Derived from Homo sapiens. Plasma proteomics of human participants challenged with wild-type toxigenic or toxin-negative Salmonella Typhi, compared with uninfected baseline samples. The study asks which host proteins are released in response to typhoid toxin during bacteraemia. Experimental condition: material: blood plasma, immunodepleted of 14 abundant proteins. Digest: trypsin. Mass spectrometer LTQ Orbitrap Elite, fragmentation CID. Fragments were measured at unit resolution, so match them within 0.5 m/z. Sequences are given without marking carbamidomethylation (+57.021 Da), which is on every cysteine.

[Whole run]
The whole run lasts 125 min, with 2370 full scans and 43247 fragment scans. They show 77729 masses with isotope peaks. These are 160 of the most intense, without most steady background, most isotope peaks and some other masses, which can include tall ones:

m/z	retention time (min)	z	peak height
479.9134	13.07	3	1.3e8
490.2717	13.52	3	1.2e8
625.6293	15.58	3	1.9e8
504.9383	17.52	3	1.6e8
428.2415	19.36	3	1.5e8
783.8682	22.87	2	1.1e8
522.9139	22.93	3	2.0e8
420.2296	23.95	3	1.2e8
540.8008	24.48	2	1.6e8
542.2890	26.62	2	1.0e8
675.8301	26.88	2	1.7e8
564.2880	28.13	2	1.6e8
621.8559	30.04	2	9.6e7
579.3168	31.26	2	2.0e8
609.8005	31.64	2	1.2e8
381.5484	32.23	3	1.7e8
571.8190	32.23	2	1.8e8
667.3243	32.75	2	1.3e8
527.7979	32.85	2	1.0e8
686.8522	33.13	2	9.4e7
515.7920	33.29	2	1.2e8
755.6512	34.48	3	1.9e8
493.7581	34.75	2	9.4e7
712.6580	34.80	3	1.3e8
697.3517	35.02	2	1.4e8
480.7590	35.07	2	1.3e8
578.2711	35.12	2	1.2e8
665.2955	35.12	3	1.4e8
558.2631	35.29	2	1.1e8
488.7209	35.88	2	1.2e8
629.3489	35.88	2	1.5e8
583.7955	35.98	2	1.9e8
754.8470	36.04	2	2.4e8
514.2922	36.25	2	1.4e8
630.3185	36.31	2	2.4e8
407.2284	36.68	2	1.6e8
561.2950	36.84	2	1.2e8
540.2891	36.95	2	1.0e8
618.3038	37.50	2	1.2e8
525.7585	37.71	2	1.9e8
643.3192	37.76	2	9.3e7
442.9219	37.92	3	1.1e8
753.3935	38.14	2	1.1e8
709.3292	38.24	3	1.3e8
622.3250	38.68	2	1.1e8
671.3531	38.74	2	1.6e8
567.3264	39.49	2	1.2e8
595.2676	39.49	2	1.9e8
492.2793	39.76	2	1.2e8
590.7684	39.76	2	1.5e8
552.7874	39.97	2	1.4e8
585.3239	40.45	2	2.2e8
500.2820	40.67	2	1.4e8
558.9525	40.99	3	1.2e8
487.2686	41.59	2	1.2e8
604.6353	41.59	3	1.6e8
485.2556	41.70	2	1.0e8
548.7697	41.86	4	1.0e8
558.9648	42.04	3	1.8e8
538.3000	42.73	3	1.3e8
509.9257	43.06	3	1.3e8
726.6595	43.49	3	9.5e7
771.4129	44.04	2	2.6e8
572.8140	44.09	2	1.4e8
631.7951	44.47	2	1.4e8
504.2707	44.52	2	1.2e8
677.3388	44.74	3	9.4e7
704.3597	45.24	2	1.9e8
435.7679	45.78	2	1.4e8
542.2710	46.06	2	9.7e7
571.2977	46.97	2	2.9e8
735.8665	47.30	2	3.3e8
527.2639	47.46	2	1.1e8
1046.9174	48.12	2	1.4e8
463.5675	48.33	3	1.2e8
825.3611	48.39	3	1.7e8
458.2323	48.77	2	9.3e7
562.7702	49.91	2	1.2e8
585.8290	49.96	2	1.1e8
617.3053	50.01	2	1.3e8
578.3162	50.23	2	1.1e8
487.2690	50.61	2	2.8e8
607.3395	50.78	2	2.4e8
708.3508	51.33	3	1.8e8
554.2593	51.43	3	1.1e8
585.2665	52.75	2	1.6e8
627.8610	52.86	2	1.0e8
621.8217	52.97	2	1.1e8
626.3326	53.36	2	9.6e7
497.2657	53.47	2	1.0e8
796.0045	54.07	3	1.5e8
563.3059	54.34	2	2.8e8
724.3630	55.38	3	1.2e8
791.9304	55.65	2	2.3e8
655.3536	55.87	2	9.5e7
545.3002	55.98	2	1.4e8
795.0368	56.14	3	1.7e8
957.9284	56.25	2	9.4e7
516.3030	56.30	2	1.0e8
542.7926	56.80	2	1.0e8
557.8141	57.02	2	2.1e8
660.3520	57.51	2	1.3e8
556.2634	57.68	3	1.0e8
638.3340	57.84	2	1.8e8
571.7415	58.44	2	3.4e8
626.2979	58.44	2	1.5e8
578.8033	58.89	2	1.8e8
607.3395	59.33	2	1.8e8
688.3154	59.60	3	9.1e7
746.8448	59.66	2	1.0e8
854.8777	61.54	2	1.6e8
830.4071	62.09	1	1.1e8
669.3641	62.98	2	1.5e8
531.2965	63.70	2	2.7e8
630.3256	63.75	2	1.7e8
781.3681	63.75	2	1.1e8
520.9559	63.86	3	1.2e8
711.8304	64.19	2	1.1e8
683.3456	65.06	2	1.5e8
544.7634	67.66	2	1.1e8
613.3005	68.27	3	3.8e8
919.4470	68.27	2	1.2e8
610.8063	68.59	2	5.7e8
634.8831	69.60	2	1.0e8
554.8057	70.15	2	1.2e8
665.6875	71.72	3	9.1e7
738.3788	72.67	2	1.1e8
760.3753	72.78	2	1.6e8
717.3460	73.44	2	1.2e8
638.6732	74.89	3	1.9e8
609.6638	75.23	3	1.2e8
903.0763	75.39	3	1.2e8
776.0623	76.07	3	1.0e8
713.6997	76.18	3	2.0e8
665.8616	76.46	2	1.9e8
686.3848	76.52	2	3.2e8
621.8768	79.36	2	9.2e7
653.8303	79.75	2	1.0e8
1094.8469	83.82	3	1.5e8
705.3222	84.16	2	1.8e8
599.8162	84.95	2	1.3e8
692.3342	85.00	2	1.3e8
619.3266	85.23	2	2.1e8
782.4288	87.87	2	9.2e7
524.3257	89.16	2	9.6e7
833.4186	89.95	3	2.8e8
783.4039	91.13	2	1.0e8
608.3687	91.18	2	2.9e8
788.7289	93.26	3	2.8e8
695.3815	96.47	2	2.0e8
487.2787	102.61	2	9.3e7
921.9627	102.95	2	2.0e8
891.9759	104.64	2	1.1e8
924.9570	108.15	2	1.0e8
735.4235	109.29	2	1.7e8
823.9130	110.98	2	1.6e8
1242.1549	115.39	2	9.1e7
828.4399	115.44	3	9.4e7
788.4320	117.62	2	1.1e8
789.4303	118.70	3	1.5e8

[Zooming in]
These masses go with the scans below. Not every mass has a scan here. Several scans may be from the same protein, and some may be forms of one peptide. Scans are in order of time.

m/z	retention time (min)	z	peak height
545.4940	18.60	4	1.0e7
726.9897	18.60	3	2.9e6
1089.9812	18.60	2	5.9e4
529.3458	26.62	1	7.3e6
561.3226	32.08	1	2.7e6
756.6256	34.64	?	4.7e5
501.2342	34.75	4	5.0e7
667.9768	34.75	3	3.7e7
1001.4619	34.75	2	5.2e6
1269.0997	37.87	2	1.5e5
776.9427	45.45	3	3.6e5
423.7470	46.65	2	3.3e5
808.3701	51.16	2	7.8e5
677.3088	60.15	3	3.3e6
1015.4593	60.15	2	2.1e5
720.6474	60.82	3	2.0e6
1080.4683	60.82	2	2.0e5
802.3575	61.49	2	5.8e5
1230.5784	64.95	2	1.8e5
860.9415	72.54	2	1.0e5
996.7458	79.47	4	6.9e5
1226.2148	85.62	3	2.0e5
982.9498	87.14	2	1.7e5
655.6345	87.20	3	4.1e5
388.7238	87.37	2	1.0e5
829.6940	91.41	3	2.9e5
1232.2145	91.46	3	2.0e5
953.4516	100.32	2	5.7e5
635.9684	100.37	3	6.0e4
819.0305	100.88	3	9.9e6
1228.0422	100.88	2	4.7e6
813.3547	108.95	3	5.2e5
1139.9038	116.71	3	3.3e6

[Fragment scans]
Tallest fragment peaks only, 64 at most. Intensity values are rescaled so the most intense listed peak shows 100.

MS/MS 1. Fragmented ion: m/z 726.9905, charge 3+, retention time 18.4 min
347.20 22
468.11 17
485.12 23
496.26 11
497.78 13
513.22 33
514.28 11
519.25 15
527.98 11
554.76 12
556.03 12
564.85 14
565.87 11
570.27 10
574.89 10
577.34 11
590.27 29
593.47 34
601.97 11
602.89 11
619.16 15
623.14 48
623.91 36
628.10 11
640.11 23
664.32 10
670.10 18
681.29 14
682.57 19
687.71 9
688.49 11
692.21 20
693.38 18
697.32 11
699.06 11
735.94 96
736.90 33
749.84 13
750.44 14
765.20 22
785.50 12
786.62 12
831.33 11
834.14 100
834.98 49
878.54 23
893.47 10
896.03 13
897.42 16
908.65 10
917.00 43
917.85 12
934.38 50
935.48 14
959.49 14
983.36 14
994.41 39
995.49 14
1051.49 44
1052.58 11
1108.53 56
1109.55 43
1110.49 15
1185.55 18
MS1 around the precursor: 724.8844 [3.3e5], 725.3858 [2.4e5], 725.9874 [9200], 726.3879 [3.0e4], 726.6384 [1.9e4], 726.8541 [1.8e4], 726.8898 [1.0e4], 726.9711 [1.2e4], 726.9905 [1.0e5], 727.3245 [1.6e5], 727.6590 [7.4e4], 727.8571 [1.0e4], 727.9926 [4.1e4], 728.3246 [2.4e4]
Best match: TCNHPVPQHGGPFCAGDATR (99%)
Source protein: Properdin (CFP, P27918)
Explained peaks: 347.20 = y3; 497.78 = y9^2; 513.22 = b4; 514.28 = b4+i; 519.25 = y5; 554.76 = y11^2; 564.85 = b10^2; 590.27 = y6; 593.47 = b11^2; 623.14 = y12^2; 681.29 = a6; 735.94 = y14^2; 750.44 = y7; 785.50 = y15^2; 831.33 = b15^2; 834.14 = y16^2; 897.42 = y8; 917.00 = b17^2; 934.38 = b8; 935.48 = b8+i; 959.49 = y18^2; 994.41 = y9; 995.49 = y9+i; 1051.49 = y10; 1052.58 = y10+i; 1108.53 = y11; 1109.55 = y11+i; 1185.55 = b11

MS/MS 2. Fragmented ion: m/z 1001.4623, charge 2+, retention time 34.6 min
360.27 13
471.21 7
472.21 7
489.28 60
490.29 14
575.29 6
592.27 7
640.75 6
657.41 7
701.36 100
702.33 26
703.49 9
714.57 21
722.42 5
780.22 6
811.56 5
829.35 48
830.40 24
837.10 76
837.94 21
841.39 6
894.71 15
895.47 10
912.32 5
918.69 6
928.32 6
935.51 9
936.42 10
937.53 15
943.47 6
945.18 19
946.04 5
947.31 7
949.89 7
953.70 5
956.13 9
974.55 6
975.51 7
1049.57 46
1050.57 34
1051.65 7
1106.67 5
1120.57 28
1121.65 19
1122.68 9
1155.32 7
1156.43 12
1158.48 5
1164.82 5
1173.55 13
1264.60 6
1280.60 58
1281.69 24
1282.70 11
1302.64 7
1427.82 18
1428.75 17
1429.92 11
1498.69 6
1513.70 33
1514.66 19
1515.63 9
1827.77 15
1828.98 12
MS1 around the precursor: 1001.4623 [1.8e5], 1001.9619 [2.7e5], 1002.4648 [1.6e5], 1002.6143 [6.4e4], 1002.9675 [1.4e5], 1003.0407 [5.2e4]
Best match: ITDNMFCAGYKPDEGKR (99%)
Source protein: Prothrombin (F2, P00734)
Explained peaks: 360.27 = y3; 471.21 = y4-H2O; 489.28 = y4; 490.29 = y4+i; 575.29 = b5; 640.75 = y11^2; 701.36 = y6; 702.33 = y6+i; 714.57 = y12^2; 722.42 = b6; 811.56 = y7-H2O; 829.35 = y7; 830.40 = y7+i; 837.10 = y14^2; 894.71 = y15^2; 935.51 = b8-H2O; 945.18 = y16^2; 974.55 = y8-H2O; 975.51 = y8-NH3; 1049.57 = y9; 1050.57 = y9+i; 1120.57 = y10; 1121.65 = y10+i; 1155.32 = b10-H2O; 1156.43 = b10-NH3; 1173.55 = b10; 1280.60 = y11; 1281.69 = y11+i; 1427.82 = y12; 1428.75 = y12+i; 1513.70 = b13; 1514.66 = b13+i; 1827.77 = b16

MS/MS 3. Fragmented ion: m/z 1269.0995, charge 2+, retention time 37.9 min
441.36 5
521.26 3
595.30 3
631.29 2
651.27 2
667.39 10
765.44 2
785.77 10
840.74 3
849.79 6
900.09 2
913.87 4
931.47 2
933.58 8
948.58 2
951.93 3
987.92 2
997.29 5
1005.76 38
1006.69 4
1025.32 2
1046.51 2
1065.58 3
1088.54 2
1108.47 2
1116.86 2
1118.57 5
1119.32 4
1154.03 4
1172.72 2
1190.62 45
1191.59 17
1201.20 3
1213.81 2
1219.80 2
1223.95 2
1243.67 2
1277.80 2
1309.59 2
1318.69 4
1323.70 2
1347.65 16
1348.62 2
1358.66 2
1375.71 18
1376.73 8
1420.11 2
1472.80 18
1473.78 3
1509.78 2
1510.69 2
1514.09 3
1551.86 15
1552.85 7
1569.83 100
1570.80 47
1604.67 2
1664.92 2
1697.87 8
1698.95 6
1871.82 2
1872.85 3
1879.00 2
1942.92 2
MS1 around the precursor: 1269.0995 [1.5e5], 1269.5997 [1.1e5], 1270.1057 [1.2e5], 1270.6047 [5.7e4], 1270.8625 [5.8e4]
Best match: unassigned

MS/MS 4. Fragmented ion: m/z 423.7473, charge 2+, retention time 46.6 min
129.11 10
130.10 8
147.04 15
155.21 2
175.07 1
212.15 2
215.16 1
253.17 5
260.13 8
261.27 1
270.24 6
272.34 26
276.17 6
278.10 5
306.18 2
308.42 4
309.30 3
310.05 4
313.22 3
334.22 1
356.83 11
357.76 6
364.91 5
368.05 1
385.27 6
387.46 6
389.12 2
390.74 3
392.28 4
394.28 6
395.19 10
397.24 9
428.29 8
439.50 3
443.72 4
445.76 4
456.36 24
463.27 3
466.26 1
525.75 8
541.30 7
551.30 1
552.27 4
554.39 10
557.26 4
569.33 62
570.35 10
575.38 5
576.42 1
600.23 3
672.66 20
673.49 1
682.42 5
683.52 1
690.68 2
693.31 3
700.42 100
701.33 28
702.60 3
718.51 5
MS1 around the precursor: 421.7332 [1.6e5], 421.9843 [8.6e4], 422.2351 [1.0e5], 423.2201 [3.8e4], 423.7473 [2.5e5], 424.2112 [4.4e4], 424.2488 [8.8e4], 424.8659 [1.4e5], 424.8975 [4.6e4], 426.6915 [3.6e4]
Best match: RDIALMK (99%)
Source protein: Prothrombin (F2, P00734)
Explained peaks: 129.11 = a1 or y1-H2O; 147.04 = y1; 272.34 = b2; 278.10 = y2; 385.27 = b3; 456.36 = b4; 552.27 = b5-NH3; 569.33 = b5; 570.35 = b5+i; 575.38 = y5; 576.42 = y5+i; 682.42 = b6-H2O; 700.42 = b6; 701.33 = b6+i

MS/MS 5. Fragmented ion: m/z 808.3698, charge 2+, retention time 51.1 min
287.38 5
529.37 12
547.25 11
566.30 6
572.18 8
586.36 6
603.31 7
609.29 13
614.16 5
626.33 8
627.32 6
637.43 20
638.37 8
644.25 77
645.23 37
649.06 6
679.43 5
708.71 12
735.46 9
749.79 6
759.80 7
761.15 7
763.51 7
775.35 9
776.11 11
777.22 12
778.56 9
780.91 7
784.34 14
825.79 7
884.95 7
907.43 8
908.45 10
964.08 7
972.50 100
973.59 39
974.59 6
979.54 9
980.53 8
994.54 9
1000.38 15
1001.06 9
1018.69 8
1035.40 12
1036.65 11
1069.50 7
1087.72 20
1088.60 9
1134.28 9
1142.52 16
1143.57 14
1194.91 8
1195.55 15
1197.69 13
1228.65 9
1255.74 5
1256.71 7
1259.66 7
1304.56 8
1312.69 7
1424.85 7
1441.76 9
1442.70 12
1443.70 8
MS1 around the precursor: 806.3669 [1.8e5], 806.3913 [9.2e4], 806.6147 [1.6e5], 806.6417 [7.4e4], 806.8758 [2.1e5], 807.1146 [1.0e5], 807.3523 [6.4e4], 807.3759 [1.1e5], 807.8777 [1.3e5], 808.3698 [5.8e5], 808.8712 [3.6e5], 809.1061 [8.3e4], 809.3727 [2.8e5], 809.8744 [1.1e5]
Best match: RQS[Formyl]EDSTFYLGER (50%); [Formyl]-RQSEDSTFYLGER (40%); another sequence or form (10%)
Source protein: Ceruloplasmin (CP, P00450)
Explained peaks for the leading candidate: 529.37 = b4; 626.33 = b5-H2O; 637.43 = y5; 638.37 = y5+i; 644.25 = b5; 645.23 = b5+i; 784.34 = y6; 972.50 = y8; 973.59 = y8+i; 979.54 = b8; 1069.50 = y9-H2O; 1087.72 = y9; 1088.60 = y9+i; 1142.52 = b9; 1143.57 = b9+i; 1255.74 = b10; 1312.69 = b11; 1424.85 = b12-NH3; 1441.76 = b12; 1442.70 = y12-NH3; 1443.70 = y12-NH3+i

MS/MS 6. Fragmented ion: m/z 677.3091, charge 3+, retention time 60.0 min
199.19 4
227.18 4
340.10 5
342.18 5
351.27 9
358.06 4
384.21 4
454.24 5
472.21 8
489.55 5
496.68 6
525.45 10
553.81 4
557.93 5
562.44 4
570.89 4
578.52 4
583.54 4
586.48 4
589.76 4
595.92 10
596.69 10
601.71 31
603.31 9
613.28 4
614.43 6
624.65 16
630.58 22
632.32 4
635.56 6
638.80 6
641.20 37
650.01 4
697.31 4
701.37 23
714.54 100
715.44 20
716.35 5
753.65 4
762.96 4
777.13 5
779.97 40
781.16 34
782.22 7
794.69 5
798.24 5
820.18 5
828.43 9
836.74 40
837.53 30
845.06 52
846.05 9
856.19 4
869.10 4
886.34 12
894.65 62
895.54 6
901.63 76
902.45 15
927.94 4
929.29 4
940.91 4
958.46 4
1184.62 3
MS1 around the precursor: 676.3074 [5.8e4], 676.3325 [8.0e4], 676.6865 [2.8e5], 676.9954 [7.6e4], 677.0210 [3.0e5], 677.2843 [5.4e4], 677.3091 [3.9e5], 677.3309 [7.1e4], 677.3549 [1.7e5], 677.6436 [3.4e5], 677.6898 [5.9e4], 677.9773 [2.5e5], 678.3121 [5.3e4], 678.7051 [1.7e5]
Against scan 2, the neutral mass is about 28.00 Da heavier. The peaks in common include scan 2's y6, y11^2, y12^2, y14^2 and y15^2. Moved by the same mass: scan 2's b5 to 603.31.
Best match: [Formyl]-ITDNMFCAGYKPDEGKR (85%); IT[Formyl]DNMFCAGYKPDEGKR (5%)
Source protein: Prothrombin (F2, P00734)
Explained peaks for the leading candidate: 340.10 = b3-H2O; 351.27 = y6^2; 358.06 = b3; 454.24 = b4-H2O; 472.21 = b4; 496.68 = y8^2; 525.45 = y9^2; 601.71 = b10^2; 603.31 = b5; 624.65 = y16-H2O^3 or y16-NH3^3; 630.58 = y16^3; 641.20 = y11^2; 701.37 = y6; 714.54 = y12^2; 779.97 = y13^2; 836.74 = y14^2; 894.65 = y15^2

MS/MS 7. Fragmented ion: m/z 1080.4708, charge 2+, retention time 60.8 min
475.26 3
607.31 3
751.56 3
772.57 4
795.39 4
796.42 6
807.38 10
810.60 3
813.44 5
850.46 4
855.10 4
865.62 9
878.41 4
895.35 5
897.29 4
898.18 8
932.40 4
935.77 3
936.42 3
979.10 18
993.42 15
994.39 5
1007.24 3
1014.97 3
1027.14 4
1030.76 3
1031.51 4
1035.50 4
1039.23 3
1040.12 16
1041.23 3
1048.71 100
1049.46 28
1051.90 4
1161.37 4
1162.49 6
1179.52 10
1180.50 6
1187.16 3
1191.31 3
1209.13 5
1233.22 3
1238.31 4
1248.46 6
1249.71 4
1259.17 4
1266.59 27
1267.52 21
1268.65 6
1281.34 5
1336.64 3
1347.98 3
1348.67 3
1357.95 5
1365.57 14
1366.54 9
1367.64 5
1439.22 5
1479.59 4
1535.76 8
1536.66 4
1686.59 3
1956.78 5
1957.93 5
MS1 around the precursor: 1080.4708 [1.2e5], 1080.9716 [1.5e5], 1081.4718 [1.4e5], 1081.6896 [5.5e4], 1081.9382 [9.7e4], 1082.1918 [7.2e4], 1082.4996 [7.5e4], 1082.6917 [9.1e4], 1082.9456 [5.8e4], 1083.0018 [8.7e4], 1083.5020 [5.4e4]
Best match: WYQM[Oxidation]GIVSWGEGCDRDGK (90%); W[Oxidation]YQMGIVSWGEGCDRDGK (10%)
Source protein: Prothrombin (F2, P00734)
Explained peaks for the leading candidate: 475.26 = y4; 607.31 = b4-H2O; 795.39 = b6; 807.38 = y7; 936.42 = y8; 993.42 = y9; 994.39 = y9+i; 1162.49 = y10-NH3; 1179.52 = y10; 1180.50 = y10+i; 1248.46 = y11-H2O; 1266.59 = y11; 1267.52 = y11+i; 1336.64 = b11-NH3; 1348.67 = y12-NH3; 1365.57 = y12; 1366.54 = y12+i; 1535.76 = y14; 1536.66 = y14+i

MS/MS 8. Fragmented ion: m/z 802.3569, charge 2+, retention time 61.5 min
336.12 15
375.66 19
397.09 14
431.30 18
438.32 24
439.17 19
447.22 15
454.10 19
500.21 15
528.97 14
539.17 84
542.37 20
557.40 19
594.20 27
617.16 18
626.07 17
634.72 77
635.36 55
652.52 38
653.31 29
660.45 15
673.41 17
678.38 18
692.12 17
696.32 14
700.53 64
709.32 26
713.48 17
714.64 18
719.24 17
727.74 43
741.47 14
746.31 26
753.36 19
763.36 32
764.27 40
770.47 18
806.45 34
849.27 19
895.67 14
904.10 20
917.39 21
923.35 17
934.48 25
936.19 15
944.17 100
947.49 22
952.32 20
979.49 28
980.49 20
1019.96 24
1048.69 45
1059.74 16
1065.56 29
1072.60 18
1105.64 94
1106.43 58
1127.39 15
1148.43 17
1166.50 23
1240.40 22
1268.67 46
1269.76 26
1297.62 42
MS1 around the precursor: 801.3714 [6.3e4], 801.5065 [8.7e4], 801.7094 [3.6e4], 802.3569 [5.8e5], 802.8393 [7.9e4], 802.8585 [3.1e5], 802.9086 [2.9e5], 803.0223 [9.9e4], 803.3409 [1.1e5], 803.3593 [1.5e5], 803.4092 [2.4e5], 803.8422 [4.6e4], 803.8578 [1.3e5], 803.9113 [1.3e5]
Best match: GFMYGNQPGLTMCK (99%)
Source protein: Ceruloplasmin (CP, P00450)
Explained peaks: 336.12 = b3; 438.32 = y3; 539.17 = y4; 634.72 = y11^2; 652.52 = y5; 700.53 = y12^2; 709.32 = y6; 806.45 = y7; 934.48 = y8 or b9-H2O; 952.32 = b9; 1048.69 = y9; 1065.56 = b10; 1105.64 = y10; 1166.50 = b11; 1268.67 = y11; 1269.76 = y11+i; 1297.62 = b12

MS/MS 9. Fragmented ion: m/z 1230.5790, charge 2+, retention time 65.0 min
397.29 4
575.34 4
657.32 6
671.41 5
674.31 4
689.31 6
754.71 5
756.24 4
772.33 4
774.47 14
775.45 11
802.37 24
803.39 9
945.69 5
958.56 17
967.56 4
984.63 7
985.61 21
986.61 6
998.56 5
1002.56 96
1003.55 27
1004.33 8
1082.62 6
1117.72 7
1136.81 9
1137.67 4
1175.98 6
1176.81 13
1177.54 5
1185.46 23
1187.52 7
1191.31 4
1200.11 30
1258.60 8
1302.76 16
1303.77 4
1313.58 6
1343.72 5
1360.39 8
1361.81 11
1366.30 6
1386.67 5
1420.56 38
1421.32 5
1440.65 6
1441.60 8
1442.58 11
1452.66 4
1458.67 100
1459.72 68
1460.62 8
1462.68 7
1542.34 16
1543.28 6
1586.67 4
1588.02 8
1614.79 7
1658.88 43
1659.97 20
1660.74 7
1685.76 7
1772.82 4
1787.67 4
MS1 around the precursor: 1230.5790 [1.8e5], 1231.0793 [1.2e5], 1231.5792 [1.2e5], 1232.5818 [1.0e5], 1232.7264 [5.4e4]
Best match: [Formyl]-RQECSIPVCGQDQVTVAMTPR (75%); RQECS[Formyl]IPVCGQDQVTVAMTPR (10%)
Source protein: Prothrombin (F2, P00734)
Explained peaks for the leading candidate: 575.34 = y5; 657.32 = y6-NH3; 671.41 = b5-H2O; 674.31 = y6; 689.31 = b5; 774.47 = a6; 775.45 = y7; 802.37 = b6; 803.39 = b6+i; 984.63 = y9-H2O; 985.61 = y9-NH3; 986.61 = y9-NH3+i; 998.56 = b8; 1002.56 = y9; 1003.55 = y9+i; 1117.72 = y10; 1187.52 = a10; 1302.76 = y12; 1303.77 = y12+i; 1343.72 = b11; 1440.65 = b12-H2O; 1441.60 = b12-NH3; 1458.67 = b12; 1459.72 = b12+i; 1462.68 = y13; 1586.67 = b13; 1658.88 = y15; 1659.97 = y15+i; 1685.76 = b14

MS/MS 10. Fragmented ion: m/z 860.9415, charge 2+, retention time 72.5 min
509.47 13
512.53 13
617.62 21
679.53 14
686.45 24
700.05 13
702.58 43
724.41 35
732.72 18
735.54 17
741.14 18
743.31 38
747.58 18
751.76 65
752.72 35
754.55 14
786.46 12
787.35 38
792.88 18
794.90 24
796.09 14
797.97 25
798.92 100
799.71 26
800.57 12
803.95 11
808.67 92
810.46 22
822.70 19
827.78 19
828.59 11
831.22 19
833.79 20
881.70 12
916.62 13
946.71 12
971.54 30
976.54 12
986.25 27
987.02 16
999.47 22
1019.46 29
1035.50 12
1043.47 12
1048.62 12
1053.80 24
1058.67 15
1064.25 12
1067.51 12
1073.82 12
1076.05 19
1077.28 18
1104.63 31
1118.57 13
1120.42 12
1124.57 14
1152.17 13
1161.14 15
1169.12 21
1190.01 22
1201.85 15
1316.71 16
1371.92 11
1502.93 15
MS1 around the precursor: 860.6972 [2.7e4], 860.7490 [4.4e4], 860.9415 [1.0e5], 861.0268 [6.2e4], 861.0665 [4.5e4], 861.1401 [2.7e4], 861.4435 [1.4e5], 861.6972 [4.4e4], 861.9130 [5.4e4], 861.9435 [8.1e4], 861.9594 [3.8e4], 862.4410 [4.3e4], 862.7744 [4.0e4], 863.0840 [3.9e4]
Best match: KIYPTVNCQPLGMIS (99%)
Source protein: Kininogen-1 (KNG1, P01042)
Explained peaks: 617.62 = y6; 702.58 = b6; 808.67 = b14^2; 976.54 = b8; 1019.46 = y9; 1104.63 = b9; 1118.57 = y10; 1201.85 = b10; 1316.71 = y12; 1371.92 = b12; 1502.93 = b13

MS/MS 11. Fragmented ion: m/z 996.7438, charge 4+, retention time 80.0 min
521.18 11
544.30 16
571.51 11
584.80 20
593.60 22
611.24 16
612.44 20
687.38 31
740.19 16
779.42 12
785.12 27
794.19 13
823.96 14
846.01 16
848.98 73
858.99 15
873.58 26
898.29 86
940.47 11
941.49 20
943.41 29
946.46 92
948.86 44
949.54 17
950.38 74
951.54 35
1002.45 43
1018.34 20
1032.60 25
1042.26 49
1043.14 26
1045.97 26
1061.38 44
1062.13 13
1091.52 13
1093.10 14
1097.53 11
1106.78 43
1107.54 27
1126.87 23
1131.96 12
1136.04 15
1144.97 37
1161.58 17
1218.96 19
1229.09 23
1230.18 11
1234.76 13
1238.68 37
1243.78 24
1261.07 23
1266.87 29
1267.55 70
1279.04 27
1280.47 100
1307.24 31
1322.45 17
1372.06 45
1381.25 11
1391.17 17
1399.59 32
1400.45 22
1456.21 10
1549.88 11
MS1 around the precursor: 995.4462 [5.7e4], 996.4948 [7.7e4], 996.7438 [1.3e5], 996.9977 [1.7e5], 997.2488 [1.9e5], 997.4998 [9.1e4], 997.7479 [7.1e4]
Best match: SVPPSASHVAPTETFTYEWTVPKEVGPTN[Deamidated]ADPVCLAK (85%); another sequence or form (15%)
Source protein: Ceruloplasmin (CP, P00450)
Explained peaks: 521.18 = b6-H2O; 687.38 = y6; 848.98 = y16^2; 873.58 = y8; 948.86 = y18^2; 1042.26 = y19^2; 1106.78 = y20^2; 1144.97 = b21^2; 1238.68 = y22^2; 1243.78 = y12; 1266.87 = y35^3; 1399.59 = b26^2

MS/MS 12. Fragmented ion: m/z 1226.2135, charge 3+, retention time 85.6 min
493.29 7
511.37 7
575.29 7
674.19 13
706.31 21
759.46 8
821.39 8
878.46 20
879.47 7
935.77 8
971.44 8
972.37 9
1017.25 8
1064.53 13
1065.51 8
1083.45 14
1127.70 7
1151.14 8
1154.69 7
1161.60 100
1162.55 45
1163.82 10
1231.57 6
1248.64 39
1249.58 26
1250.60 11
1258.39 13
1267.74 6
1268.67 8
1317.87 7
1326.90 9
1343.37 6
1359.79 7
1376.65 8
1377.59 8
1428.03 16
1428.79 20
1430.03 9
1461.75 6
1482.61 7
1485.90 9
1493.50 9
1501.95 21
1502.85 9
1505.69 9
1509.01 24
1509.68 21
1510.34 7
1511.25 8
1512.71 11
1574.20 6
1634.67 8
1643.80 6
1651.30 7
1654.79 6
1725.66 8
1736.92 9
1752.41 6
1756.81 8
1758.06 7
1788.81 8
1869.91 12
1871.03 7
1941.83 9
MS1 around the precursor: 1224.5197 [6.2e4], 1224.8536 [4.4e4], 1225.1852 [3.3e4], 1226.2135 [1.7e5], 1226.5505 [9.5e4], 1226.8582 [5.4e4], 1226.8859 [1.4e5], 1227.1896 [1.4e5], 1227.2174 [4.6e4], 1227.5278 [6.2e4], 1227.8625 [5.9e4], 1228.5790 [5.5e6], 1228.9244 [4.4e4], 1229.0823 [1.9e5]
Best match: ADDKVYPGEQ[Ammonia-loss]YTYMLLATEEQSPGEGDGNCVTR (60%); another sequence or form (40%)
Source protein: Ceruloplasmin (CP, P00450), if the peptide is right
Explained peaks: 511.37 = b5-H2O; 706.31 = y6; 821.39 = y7; 878.46 = y8; 935.77 = b16^2; 971.44 = b17^2; 1017.25 = y19^2; 1064.53 = y10; 1065.51 = y10+i; 1151.14 = b20^2; 1161.60 = y11; 1162.55 = y11+i; 1248.64 = y12; 1258.39 = b22^2; 1326.90 = b24-H2O^2; 1376.65 = y13; 1377.59 = y13+i; 1428.79 = b26^2; 1493.50 = y27^2; 1505.69 = y14; 1634.67 = y15; 1736.92 = y31-H2O^2; 1788.81 = y17-H2O; 1941.83 = b17

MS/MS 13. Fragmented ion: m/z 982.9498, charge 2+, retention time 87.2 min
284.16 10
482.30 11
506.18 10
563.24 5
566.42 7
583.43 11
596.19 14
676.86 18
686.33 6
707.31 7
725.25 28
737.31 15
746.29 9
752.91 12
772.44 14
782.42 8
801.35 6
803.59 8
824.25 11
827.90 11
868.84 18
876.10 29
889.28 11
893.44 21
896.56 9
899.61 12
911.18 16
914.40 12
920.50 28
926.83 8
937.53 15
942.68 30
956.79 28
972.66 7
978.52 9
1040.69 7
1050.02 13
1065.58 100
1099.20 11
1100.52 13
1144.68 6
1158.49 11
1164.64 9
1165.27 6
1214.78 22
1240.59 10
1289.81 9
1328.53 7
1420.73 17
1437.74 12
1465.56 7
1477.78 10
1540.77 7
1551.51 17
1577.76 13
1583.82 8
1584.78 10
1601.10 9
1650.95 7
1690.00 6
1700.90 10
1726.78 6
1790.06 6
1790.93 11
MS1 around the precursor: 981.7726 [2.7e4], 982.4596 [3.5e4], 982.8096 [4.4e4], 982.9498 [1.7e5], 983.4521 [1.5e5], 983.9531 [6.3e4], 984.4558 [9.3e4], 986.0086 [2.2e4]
Best match: HQDFN[Deamidated]SAVQLVENFCR (85%); HQ[Deamidated]DFNSAVQLVENFCR (10%)
Source protein: Prothrombin (F2, P00734)
Explained peaks for the leading candidate: 482.30 = y3; 596.19 = y4; 707.31 = y5-H2O; 725.25 = y5; 801.35 = b7; 824.25 = y6; 914.40 = y15^2; 920.50 = y7-NH3; 937.53 = y7; 1065.58 = y8; 1164.64 = y9; 1240.59 = b11; 1420.73 = y12-NH3; 1437.74 = y12; 1465.56 = b13-H2O; 1584.78 = y13; 1790.93 = b15

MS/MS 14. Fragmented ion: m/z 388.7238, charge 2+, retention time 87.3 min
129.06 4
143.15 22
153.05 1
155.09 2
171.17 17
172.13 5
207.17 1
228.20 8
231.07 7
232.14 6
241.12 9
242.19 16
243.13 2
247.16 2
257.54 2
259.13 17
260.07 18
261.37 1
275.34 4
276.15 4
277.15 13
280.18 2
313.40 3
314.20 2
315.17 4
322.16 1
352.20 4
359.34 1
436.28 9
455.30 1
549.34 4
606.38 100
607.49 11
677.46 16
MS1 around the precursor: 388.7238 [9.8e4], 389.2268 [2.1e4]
Best match: VAGLNFR (99%)
Source protein: Kininogen-1 (KNG1, P01042)
Explained peaks: 143.15 = a2; 171.17 = b2; 228.20 = b3; 275.34 = y4^2; 436.28 = y3; 455.30 = b5; 549.34 = y4; 606.38 = y5; 607.49 = y5+i; 677.46 = y6

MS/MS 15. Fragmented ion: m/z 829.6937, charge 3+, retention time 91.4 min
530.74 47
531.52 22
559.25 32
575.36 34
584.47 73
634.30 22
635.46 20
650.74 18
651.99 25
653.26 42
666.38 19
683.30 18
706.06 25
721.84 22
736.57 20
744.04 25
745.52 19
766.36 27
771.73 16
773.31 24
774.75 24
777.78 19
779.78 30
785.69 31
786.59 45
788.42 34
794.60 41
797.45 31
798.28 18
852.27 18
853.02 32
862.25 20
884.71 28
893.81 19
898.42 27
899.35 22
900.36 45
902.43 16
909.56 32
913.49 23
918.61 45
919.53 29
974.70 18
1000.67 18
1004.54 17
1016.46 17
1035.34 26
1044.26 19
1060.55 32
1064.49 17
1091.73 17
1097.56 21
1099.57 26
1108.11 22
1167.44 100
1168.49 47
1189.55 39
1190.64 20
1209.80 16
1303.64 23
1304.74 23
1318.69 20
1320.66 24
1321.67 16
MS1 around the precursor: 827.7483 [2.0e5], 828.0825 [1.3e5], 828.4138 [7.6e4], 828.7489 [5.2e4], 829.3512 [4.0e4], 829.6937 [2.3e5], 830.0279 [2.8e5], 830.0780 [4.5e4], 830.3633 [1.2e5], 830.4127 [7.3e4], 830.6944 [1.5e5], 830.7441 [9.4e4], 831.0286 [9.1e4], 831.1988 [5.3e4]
Best match: MYSVNGYTFGSLPGLSM[Dioxidation]CAEDR (40%); another sequence or form (60%)
Source protein: Ceruloplasmin (CP, P00450), if the peptide is right
Explained peaks: 584.47 = y10^2; 634.30 = b6-H2O; 786.59 = y14^2; 794.60 = b15^2; 898.42 = b8-H2O; 900.36 = y7; 918.61 = y16^2; 1099.57 = b20^2; 1167.44 = y10; 1168.49 = y10+i; 1320.66 = b12; 1321.67 = b12+i

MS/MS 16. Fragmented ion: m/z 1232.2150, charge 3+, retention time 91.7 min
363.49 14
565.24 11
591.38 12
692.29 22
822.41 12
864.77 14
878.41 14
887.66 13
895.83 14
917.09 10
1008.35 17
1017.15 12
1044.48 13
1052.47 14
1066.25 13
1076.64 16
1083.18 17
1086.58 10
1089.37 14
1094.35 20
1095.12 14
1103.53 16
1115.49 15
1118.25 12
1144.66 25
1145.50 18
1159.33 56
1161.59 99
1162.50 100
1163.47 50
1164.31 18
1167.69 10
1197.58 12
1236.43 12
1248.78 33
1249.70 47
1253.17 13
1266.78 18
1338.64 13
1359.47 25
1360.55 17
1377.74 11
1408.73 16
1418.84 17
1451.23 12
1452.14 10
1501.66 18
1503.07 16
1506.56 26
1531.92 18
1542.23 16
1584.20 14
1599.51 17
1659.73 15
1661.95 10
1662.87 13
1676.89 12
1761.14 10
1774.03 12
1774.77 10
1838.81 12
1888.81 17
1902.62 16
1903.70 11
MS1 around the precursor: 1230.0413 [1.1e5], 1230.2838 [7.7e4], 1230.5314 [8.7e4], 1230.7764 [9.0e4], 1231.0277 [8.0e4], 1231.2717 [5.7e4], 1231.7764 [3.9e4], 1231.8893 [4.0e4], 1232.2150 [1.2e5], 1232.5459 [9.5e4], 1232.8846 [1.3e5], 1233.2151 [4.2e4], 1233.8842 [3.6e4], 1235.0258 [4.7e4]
Best match: ADDKVYPGEQYTYMLLATEEQSPGEGDGN[Deamidated]CVTR (90%)
Source protein: Ceruloplasmin (CP, P00450)
Explained peaks: 692.29 = b6; 822.41 = y7; 1008.35 = y9; 1083.18 = y20^2; 1103.53 = b10; 1159.33 = b20^2; 1162.50 = y11; 1163.47 = y11+i; 1249.70 = y12; 1359.47 = y13-H2O; 1408.73 = b25^2; 1506.56 = y14; 1761.14 = b32^2; 1774.77 = b15

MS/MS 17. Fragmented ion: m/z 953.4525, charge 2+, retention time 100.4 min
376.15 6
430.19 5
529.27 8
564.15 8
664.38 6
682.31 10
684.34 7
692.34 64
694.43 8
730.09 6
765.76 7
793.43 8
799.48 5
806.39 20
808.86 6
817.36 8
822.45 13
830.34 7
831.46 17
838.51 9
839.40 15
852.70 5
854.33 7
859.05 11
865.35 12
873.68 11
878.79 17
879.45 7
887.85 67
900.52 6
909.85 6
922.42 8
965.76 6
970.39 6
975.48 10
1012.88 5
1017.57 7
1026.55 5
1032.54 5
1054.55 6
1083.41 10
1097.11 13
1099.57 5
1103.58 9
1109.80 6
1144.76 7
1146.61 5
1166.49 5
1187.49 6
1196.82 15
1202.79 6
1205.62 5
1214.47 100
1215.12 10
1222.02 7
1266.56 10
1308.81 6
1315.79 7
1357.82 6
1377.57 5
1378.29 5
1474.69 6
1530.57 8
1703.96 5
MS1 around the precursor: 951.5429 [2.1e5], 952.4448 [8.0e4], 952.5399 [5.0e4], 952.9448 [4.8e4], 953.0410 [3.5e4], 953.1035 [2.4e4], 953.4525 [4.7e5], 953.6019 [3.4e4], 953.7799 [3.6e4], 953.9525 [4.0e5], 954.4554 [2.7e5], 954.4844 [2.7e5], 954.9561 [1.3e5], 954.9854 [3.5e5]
Best match: ADDKVYPGEQYTYMLL (99%)
Source protein: Ceruloplasmin (CP, P00450)
Explained peaks: 376.15 = y3; 430.19 = b4; 529.27 = b5; 664.38 = a6; 692.34 = b6; 822.45 = b14-H2O^2; 831.46 = b14^2; 887.85 = b15^2; 975.48 = b9; 1099.57 = y9-H2O; 1103.58 = b10; 1214.47 = y10; 1266.56 = b11; 1377.57 = y11; 1530.57 = b13

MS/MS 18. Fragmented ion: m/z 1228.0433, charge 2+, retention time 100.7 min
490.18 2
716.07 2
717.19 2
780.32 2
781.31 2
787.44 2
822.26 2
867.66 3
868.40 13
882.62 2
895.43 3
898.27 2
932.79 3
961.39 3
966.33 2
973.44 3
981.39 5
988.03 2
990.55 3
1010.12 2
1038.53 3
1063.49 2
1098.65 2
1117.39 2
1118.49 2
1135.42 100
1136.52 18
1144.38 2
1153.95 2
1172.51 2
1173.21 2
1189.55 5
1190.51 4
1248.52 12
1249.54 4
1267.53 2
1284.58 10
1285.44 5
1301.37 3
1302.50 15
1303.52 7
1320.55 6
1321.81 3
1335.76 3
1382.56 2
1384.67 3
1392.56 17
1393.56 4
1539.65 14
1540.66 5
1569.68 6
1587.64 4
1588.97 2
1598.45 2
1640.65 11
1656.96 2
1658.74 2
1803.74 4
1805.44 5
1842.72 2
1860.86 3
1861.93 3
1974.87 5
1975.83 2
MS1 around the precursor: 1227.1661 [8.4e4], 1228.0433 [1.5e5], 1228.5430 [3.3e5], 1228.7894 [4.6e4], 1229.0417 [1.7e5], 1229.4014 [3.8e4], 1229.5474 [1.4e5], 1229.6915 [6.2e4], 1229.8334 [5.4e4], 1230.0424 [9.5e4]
Best match: MYSVNGYTFGSLPGLSMCAEDR (99%)
Source protein: Ceruloplasmin (CP, P00450)
Explained peaks: 490.18 = y4; 868.40 = y7; 898.27 = b8-H2O; 981.39 = y8; 988.03 = y18^2; 1038.53 = y9; 1063.49 = b9; 1117.39 = y10-H2O; 1135.42 = y10; 1136.52 = y10+i; 1189.55 = b11-H2O; 1248.52 = y11; 1249.54 = y11+i; 1302.50 = b12-H2O; 1320.55 = b12; 1392.56 = y13; 1393.56 = y13+i; 1539.65 = y14; 1540.66 = y14+i; 1569.68 = b15-H2O; 1587.64 = b15; 1640.65 = y15; 1803.74 = y16; 1842.72 = y17-H2O; 1860.86 = y17; 1861.93 = y17+i; 1974.87 = y18; 1975.83 = y18+i

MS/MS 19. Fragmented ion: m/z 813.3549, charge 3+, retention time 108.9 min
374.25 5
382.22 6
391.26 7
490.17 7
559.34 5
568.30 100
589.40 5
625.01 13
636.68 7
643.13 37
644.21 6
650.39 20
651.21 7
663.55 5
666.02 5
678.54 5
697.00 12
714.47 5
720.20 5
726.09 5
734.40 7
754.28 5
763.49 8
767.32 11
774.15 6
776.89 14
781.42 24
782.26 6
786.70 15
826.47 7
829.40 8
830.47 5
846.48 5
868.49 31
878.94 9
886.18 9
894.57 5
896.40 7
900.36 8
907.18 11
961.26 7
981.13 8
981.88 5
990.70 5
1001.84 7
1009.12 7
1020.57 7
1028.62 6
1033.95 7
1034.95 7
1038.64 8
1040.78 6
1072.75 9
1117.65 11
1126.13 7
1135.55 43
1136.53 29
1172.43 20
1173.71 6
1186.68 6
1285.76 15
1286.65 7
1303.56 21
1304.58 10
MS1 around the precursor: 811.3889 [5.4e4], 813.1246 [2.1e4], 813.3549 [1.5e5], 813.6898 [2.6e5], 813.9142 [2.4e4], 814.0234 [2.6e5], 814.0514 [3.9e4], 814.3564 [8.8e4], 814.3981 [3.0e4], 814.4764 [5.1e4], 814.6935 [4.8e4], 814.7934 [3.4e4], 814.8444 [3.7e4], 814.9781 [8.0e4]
Relative to scan 18, the neutral mass is about 17.03 Da lighter. The peaks in common include scan 18's y7, y9 and y10. Shifted by that mass: that scan's b12 to 1303.56.
Best match: MYSVN[Ammonia-loss]GYTFGSLPGLSMCAEDR (65%); another sequence or form (35%)
Source protein: Ceruloplasmin (CP, P00450), if the peptide is right
Explained peaks: 382.22 = b3; 568.30 = y10^2; 625.01 = y11^2; 650.39 = y5; 651.21 = y5+i; 697.00 = y13^2; 763.49 = y6-H2O; 776.89 = b15-H2O^2; 781.42 = y6; 782.26 = y6+i; 868.49 = y7; 886.18 = b17-H2O^2; 1028.62 = b9-H2O; 1038.64 = y9; 1072.75 = y20^2; 1117.65 = y10-H2O; 1135.55 = y10; 1136.53 = y10+i; 1285.76 = b12-H2O; 1286.65 = b12-H2O+i; 1303.56 = b12; 1304.58 = b12+i

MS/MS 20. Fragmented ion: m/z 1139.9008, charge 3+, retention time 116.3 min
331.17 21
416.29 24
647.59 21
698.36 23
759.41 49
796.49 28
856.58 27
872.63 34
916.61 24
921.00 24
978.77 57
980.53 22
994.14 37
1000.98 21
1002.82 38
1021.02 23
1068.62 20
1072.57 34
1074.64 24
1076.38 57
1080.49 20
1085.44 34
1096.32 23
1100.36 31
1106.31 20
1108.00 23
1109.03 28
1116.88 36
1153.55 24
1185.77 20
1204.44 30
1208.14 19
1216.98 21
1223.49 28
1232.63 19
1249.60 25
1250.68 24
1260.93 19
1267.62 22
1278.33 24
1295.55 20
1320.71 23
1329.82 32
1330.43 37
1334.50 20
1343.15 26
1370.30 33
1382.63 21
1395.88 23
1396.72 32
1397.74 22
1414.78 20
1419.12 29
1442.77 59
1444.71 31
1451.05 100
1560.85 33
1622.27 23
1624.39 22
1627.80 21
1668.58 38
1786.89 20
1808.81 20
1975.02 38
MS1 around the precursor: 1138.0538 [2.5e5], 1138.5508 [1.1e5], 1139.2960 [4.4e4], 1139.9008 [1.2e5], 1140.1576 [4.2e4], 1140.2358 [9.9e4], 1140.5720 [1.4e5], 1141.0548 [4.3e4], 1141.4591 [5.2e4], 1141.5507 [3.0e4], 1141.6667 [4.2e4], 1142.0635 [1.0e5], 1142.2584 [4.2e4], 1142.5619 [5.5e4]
Best match: Q[Deamidated]KDVDKEFYLFPTVFDENESLLLEDNIR (65%); QKDVDKEFYLFPTVFDEN[Deamidated]ESLLLEDNIR (10%); another sequence or form (25%)
Source protein: Ceruloplasmin (CP, P00450), if the peptide is right
Explained peaks for the leading candidate: 698.36 = b6-NH3; 759.41 = y6; 856.58 = b14^2; 872.63 = y7; 921.00 = b15-H2O^2; 978.77 = b16-H2O^2; 1002.82 = y17^2; 1072.57 = y9; 1076.38 = y18^2; 1109.03 = b18^2; 1208.14 = b20-H2O^2; 1216.98 = b20^2; 1249.60 = b10-H2O; 1250.68 = b10-H2O+i; 1267.62 = b10; 1330.43 = b22^2; 1343.15 = y22-H2O^2; 1396.72 = b11-H2O; 1397.74 = b11-H2O+i; 1414.78 = b11; 1444.71 = y12; 1451.05 = b24^2; 1622.27 = b27^2

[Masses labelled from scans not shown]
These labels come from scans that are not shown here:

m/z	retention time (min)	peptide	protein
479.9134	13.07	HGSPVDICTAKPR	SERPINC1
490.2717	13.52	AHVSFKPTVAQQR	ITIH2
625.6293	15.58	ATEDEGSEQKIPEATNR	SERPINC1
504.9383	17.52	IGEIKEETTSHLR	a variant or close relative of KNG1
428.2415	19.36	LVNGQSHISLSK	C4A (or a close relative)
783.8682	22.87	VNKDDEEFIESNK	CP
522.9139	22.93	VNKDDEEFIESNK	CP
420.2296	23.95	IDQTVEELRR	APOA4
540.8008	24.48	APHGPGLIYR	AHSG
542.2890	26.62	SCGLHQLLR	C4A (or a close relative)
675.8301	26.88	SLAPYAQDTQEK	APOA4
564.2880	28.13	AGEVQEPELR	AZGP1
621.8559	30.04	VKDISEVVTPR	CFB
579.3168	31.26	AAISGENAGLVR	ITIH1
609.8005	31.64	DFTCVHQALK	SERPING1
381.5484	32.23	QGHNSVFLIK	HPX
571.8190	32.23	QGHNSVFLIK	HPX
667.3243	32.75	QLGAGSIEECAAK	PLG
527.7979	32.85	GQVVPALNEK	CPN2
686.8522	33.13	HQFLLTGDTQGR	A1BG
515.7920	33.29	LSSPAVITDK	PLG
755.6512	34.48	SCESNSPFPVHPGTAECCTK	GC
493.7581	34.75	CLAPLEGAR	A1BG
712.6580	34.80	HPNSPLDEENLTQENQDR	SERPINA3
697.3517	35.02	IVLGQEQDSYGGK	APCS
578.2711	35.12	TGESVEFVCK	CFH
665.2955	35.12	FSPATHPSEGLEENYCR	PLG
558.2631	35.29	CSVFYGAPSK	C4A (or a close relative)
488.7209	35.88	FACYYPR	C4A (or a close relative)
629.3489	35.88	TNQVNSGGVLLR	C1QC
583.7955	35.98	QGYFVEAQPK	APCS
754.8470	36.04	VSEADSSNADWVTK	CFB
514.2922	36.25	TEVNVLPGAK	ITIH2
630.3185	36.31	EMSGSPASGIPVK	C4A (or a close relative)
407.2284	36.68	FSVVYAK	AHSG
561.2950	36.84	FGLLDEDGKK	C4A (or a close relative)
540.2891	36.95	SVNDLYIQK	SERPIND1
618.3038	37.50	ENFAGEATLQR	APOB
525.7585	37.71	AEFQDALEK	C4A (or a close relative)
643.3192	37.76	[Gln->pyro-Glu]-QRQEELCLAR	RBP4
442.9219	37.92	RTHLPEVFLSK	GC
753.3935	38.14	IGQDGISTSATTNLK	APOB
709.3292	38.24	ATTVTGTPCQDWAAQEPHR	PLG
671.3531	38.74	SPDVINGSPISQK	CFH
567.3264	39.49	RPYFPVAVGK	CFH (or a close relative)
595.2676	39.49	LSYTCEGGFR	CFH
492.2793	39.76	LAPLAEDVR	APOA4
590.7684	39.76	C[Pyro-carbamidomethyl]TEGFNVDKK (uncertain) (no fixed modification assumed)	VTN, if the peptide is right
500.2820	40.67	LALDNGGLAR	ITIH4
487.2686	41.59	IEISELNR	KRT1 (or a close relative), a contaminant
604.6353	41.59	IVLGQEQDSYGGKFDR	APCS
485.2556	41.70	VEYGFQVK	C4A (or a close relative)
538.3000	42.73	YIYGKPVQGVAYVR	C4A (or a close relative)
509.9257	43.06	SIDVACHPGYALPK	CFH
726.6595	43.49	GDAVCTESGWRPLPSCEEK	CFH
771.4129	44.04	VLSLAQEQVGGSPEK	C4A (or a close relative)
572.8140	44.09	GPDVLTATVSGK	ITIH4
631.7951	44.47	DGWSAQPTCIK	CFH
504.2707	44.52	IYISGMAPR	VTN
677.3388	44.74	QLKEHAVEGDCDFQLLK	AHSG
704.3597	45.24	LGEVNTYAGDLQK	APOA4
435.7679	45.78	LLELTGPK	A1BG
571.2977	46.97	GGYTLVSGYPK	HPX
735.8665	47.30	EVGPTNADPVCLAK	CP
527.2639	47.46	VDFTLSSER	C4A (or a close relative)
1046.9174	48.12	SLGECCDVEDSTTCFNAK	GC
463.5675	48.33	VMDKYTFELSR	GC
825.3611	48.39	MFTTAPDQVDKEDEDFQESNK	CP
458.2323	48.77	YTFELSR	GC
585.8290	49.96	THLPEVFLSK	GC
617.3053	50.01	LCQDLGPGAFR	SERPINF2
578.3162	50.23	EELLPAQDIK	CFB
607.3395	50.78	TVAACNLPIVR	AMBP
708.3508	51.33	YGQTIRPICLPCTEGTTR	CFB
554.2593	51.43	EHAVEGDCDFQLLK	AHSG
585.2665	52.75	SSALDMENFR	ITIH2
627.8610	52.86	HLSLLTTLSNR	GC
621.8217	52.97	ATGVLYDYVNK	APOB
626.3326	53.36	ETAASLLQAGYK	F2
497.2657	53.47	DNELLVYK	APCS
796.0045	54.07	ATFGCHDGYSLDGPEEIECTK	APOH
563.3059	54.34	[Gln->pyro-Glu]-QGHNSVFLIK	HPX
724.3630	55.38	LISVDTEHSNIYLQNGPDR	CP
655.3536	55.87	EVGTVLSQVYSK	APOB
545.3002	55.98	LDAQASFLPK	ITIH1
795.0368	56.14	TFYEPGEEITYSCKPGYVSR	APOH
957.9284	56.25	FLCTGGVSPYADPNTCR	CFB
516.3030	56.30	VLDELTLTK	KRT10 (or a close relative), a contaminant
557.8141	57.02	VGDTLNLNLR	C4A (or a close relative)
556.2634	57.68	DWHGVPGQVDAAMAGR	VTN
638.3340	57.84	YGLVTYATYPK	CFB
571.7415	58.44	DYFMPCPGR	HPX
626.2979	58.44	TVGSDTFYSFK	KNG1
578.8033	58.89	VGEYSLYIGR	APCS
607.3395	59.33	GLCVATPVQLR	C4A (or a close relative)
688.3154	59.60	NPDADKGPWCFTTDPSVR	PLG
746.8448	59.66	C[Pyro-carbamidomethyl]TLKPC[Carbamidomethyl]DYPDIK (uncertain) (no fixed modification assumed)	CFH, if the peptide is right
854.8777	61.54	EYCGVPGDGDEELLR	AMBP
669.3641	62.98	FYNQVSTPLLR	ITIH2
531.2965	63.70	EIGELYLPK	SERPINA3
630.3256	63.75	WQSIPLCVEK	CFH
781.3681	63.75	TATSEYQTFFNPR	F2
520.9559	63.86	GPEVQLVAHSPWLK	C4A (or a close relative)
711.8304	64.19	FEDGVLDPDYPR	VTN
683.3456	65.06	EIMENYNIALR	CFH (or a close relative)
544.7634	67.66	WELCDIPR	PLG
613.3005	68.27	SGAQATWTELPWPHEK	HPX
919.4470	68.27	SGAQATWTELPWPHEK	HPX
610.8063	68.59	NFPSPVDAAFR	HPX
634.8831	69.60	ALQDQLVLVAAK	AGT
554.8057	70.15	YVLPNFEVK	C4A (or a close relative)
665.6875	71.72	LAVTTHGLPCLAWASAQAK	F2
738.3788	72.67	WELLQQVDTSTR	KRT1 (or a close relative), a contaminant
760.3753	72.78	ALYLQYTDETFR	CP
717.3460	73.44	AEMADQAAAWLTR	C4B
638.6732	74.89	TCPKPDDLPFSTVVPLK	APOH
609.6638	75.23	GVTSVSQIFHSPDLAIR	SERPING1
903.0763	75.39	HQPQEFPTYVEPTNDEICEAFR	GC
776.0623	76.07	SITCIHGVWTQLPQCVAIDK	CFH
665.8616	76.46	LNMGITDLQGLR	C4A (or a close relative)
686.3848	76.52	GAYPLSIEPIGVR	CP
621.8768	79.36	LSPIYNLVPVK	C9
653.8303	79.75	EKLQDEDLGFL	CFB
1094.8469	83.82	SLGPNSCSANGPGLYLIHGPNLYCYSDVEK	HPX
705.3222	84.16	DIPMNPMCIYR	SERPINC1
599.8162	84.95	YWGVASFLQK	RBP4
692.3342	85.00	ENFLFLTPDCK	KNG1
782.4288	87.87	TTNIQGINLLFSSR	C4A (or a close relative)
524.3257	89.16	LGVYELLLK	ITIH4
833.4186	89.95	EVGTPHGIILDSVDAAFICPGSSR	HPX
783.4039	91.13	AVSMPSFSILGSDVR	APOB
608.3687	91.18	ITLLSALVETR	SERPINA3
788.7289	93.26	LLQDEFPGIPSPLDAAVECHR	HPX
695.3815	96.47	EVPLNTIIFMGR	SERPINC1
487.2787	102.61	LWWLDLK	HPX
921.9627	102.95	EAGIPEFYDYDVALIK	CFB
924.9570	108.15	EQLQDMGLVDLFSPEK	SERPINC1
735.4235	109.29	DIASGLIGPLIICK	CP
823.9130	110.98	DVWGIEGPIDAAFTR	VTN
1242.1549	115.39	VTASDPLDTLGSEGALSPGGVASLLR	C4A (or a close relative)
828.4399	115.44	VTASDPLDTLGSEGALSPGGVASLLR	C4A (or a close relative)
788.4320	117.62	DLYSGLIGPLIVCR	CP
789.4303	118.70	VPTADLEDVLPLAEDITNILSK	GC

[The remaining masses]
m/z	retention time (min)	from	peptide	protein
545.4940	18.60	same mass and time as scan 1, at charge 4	TCNHPVPQHGGPFCAGDATR	CFP
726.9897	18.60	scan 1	TCNHPVPQHGGPFCAGDATR	CFP
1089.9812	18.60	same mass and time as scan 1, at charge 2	TCNHPVPQHGGPFCAGDATR	CFP
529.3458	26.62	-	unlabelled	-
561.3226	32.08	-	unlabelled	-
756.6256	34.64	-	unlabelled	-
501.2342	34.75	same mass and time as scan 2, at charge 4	ITDNMFCAGYKPDEGKR	F2
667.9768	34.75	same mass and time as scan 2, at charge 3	ITDNMFCAGYKPDEGKR	F2
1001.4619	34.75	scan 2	ITDNMFCAGYKPDEGKR	F2
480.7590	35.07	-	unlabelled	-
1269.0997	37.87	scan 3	unlabelled	-
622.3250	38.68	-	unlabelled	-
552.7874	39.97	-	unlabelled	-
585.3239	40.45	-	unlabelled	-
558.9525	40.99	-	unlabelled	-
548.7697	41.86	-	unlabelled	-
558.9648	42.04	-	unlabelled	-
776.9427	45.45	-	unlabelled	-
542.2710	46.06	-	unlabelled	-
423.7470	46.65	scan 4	RDIALMK	F2
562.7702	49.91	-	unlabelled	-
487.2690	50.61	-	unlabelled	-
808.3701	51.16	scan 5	RQS[Formyl]EDSTFYLGER (site uncertain)	CP
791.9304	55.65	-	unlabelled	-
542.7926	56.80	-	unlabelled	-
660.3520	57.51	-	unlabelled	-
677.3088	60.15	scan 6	[Formyl]-ITDNMFCAGYKPDEGKR (site uncertain)	F2
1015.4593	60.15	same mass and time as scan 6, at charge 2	[Formyl]-ITDNMFCAGYKPDEGKR (site uncertain)	F2
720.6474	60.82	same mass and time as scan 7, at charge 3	WYQM[Oxidation]GIVSWGEGCDRDGK (site uncertain)	F2
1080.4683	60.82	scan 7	WYQM[Oxidation]GIVSWGEGCDRDGK (site uncertain)	F2
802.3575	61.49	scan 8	GFMYGNQPGLTMCK	CP
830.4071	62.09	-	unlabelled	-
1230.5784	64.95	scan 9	[Formyl]-RQECSIPVCGQDQVTVAMTPR (site uncertain)	F2
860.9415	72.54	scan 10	KIYPTVNCQPLGMIS	KNG1
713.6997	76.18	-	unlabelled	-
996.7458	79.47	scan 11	SVPPSASHVAPTETFTYEWTVPKEVGPTN[Deamidated]ADPVCLAK	CP
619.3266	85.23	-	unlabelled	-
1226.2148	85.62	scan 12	ADDKVYPGEQ[Ammonia-loss]YTYMLLATEEQSPGEGDGNCVTR (uncertain)	CP, if the peptide is right
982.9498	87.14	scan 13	HQDFN[Deamidated]SAVQLVENFCR (site uncertain)	F2
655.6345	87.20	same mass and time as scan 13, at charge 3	HQDFN[Deamidated]SAVQLVENFCR (site uncertain)	F2
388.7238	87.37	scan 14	VAGLNFR	KNG1
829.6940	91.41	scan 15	MYSVNGYTFGSLPGLSM[Dioxidation]CAEDR (only a guess)	CP, if the peptide is right
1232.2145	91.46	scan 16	ADDKVYPGEQYTYMLLATEEQSPGEGDGN[Deamidated]CVTR	CP
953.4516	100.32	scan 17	ADDKVYPGEQYTYMLL	CP
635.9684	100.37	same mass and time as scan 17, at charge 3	ADDKVYPGEQYTYMLL	CP
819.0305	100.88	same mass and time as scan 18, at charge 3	MYSVNGYTFGSLPGLSMCAEDR	CP
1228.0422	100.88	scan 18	MYSVNGYTFGSLPGLSMCAEDR	CP
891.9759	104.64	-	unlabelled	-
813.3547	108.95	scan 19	MYSVN[Ammonia-loss]GYTFGSLPGLSMCAEDR (uncertain)	CP, if the peptide is right
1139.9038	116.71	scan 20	Q[Deamidated]KDVDKEFYLFPTVFDENESLLLEDNIR (uncertain)	CP, if the peptide is right

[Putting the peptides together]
- Scans 2, 4, 6, 7, 9 and 13: 5 peptides of Prothrombin (F2, P00734). These scans cover residues 178-198, 248-263, 461-467, 544-560 and 582-599 of its 622 residues.
- Scans 5, 8, 11, 16, 17 and 18: 6 peptides of Ceruloplasmin (CP, P00450). These scans cover residues 145-177, 259-280, 501-537, 625-638 and 720-732 of its 1065 residues. Scans 12, 15, 19 and 20 may belong here too.
- Scans 10 and 14: 2 peptides of Kininogen-1 (KNG1, P01042). These scans cover residues 190-196 and 363-377 of its 644 residues.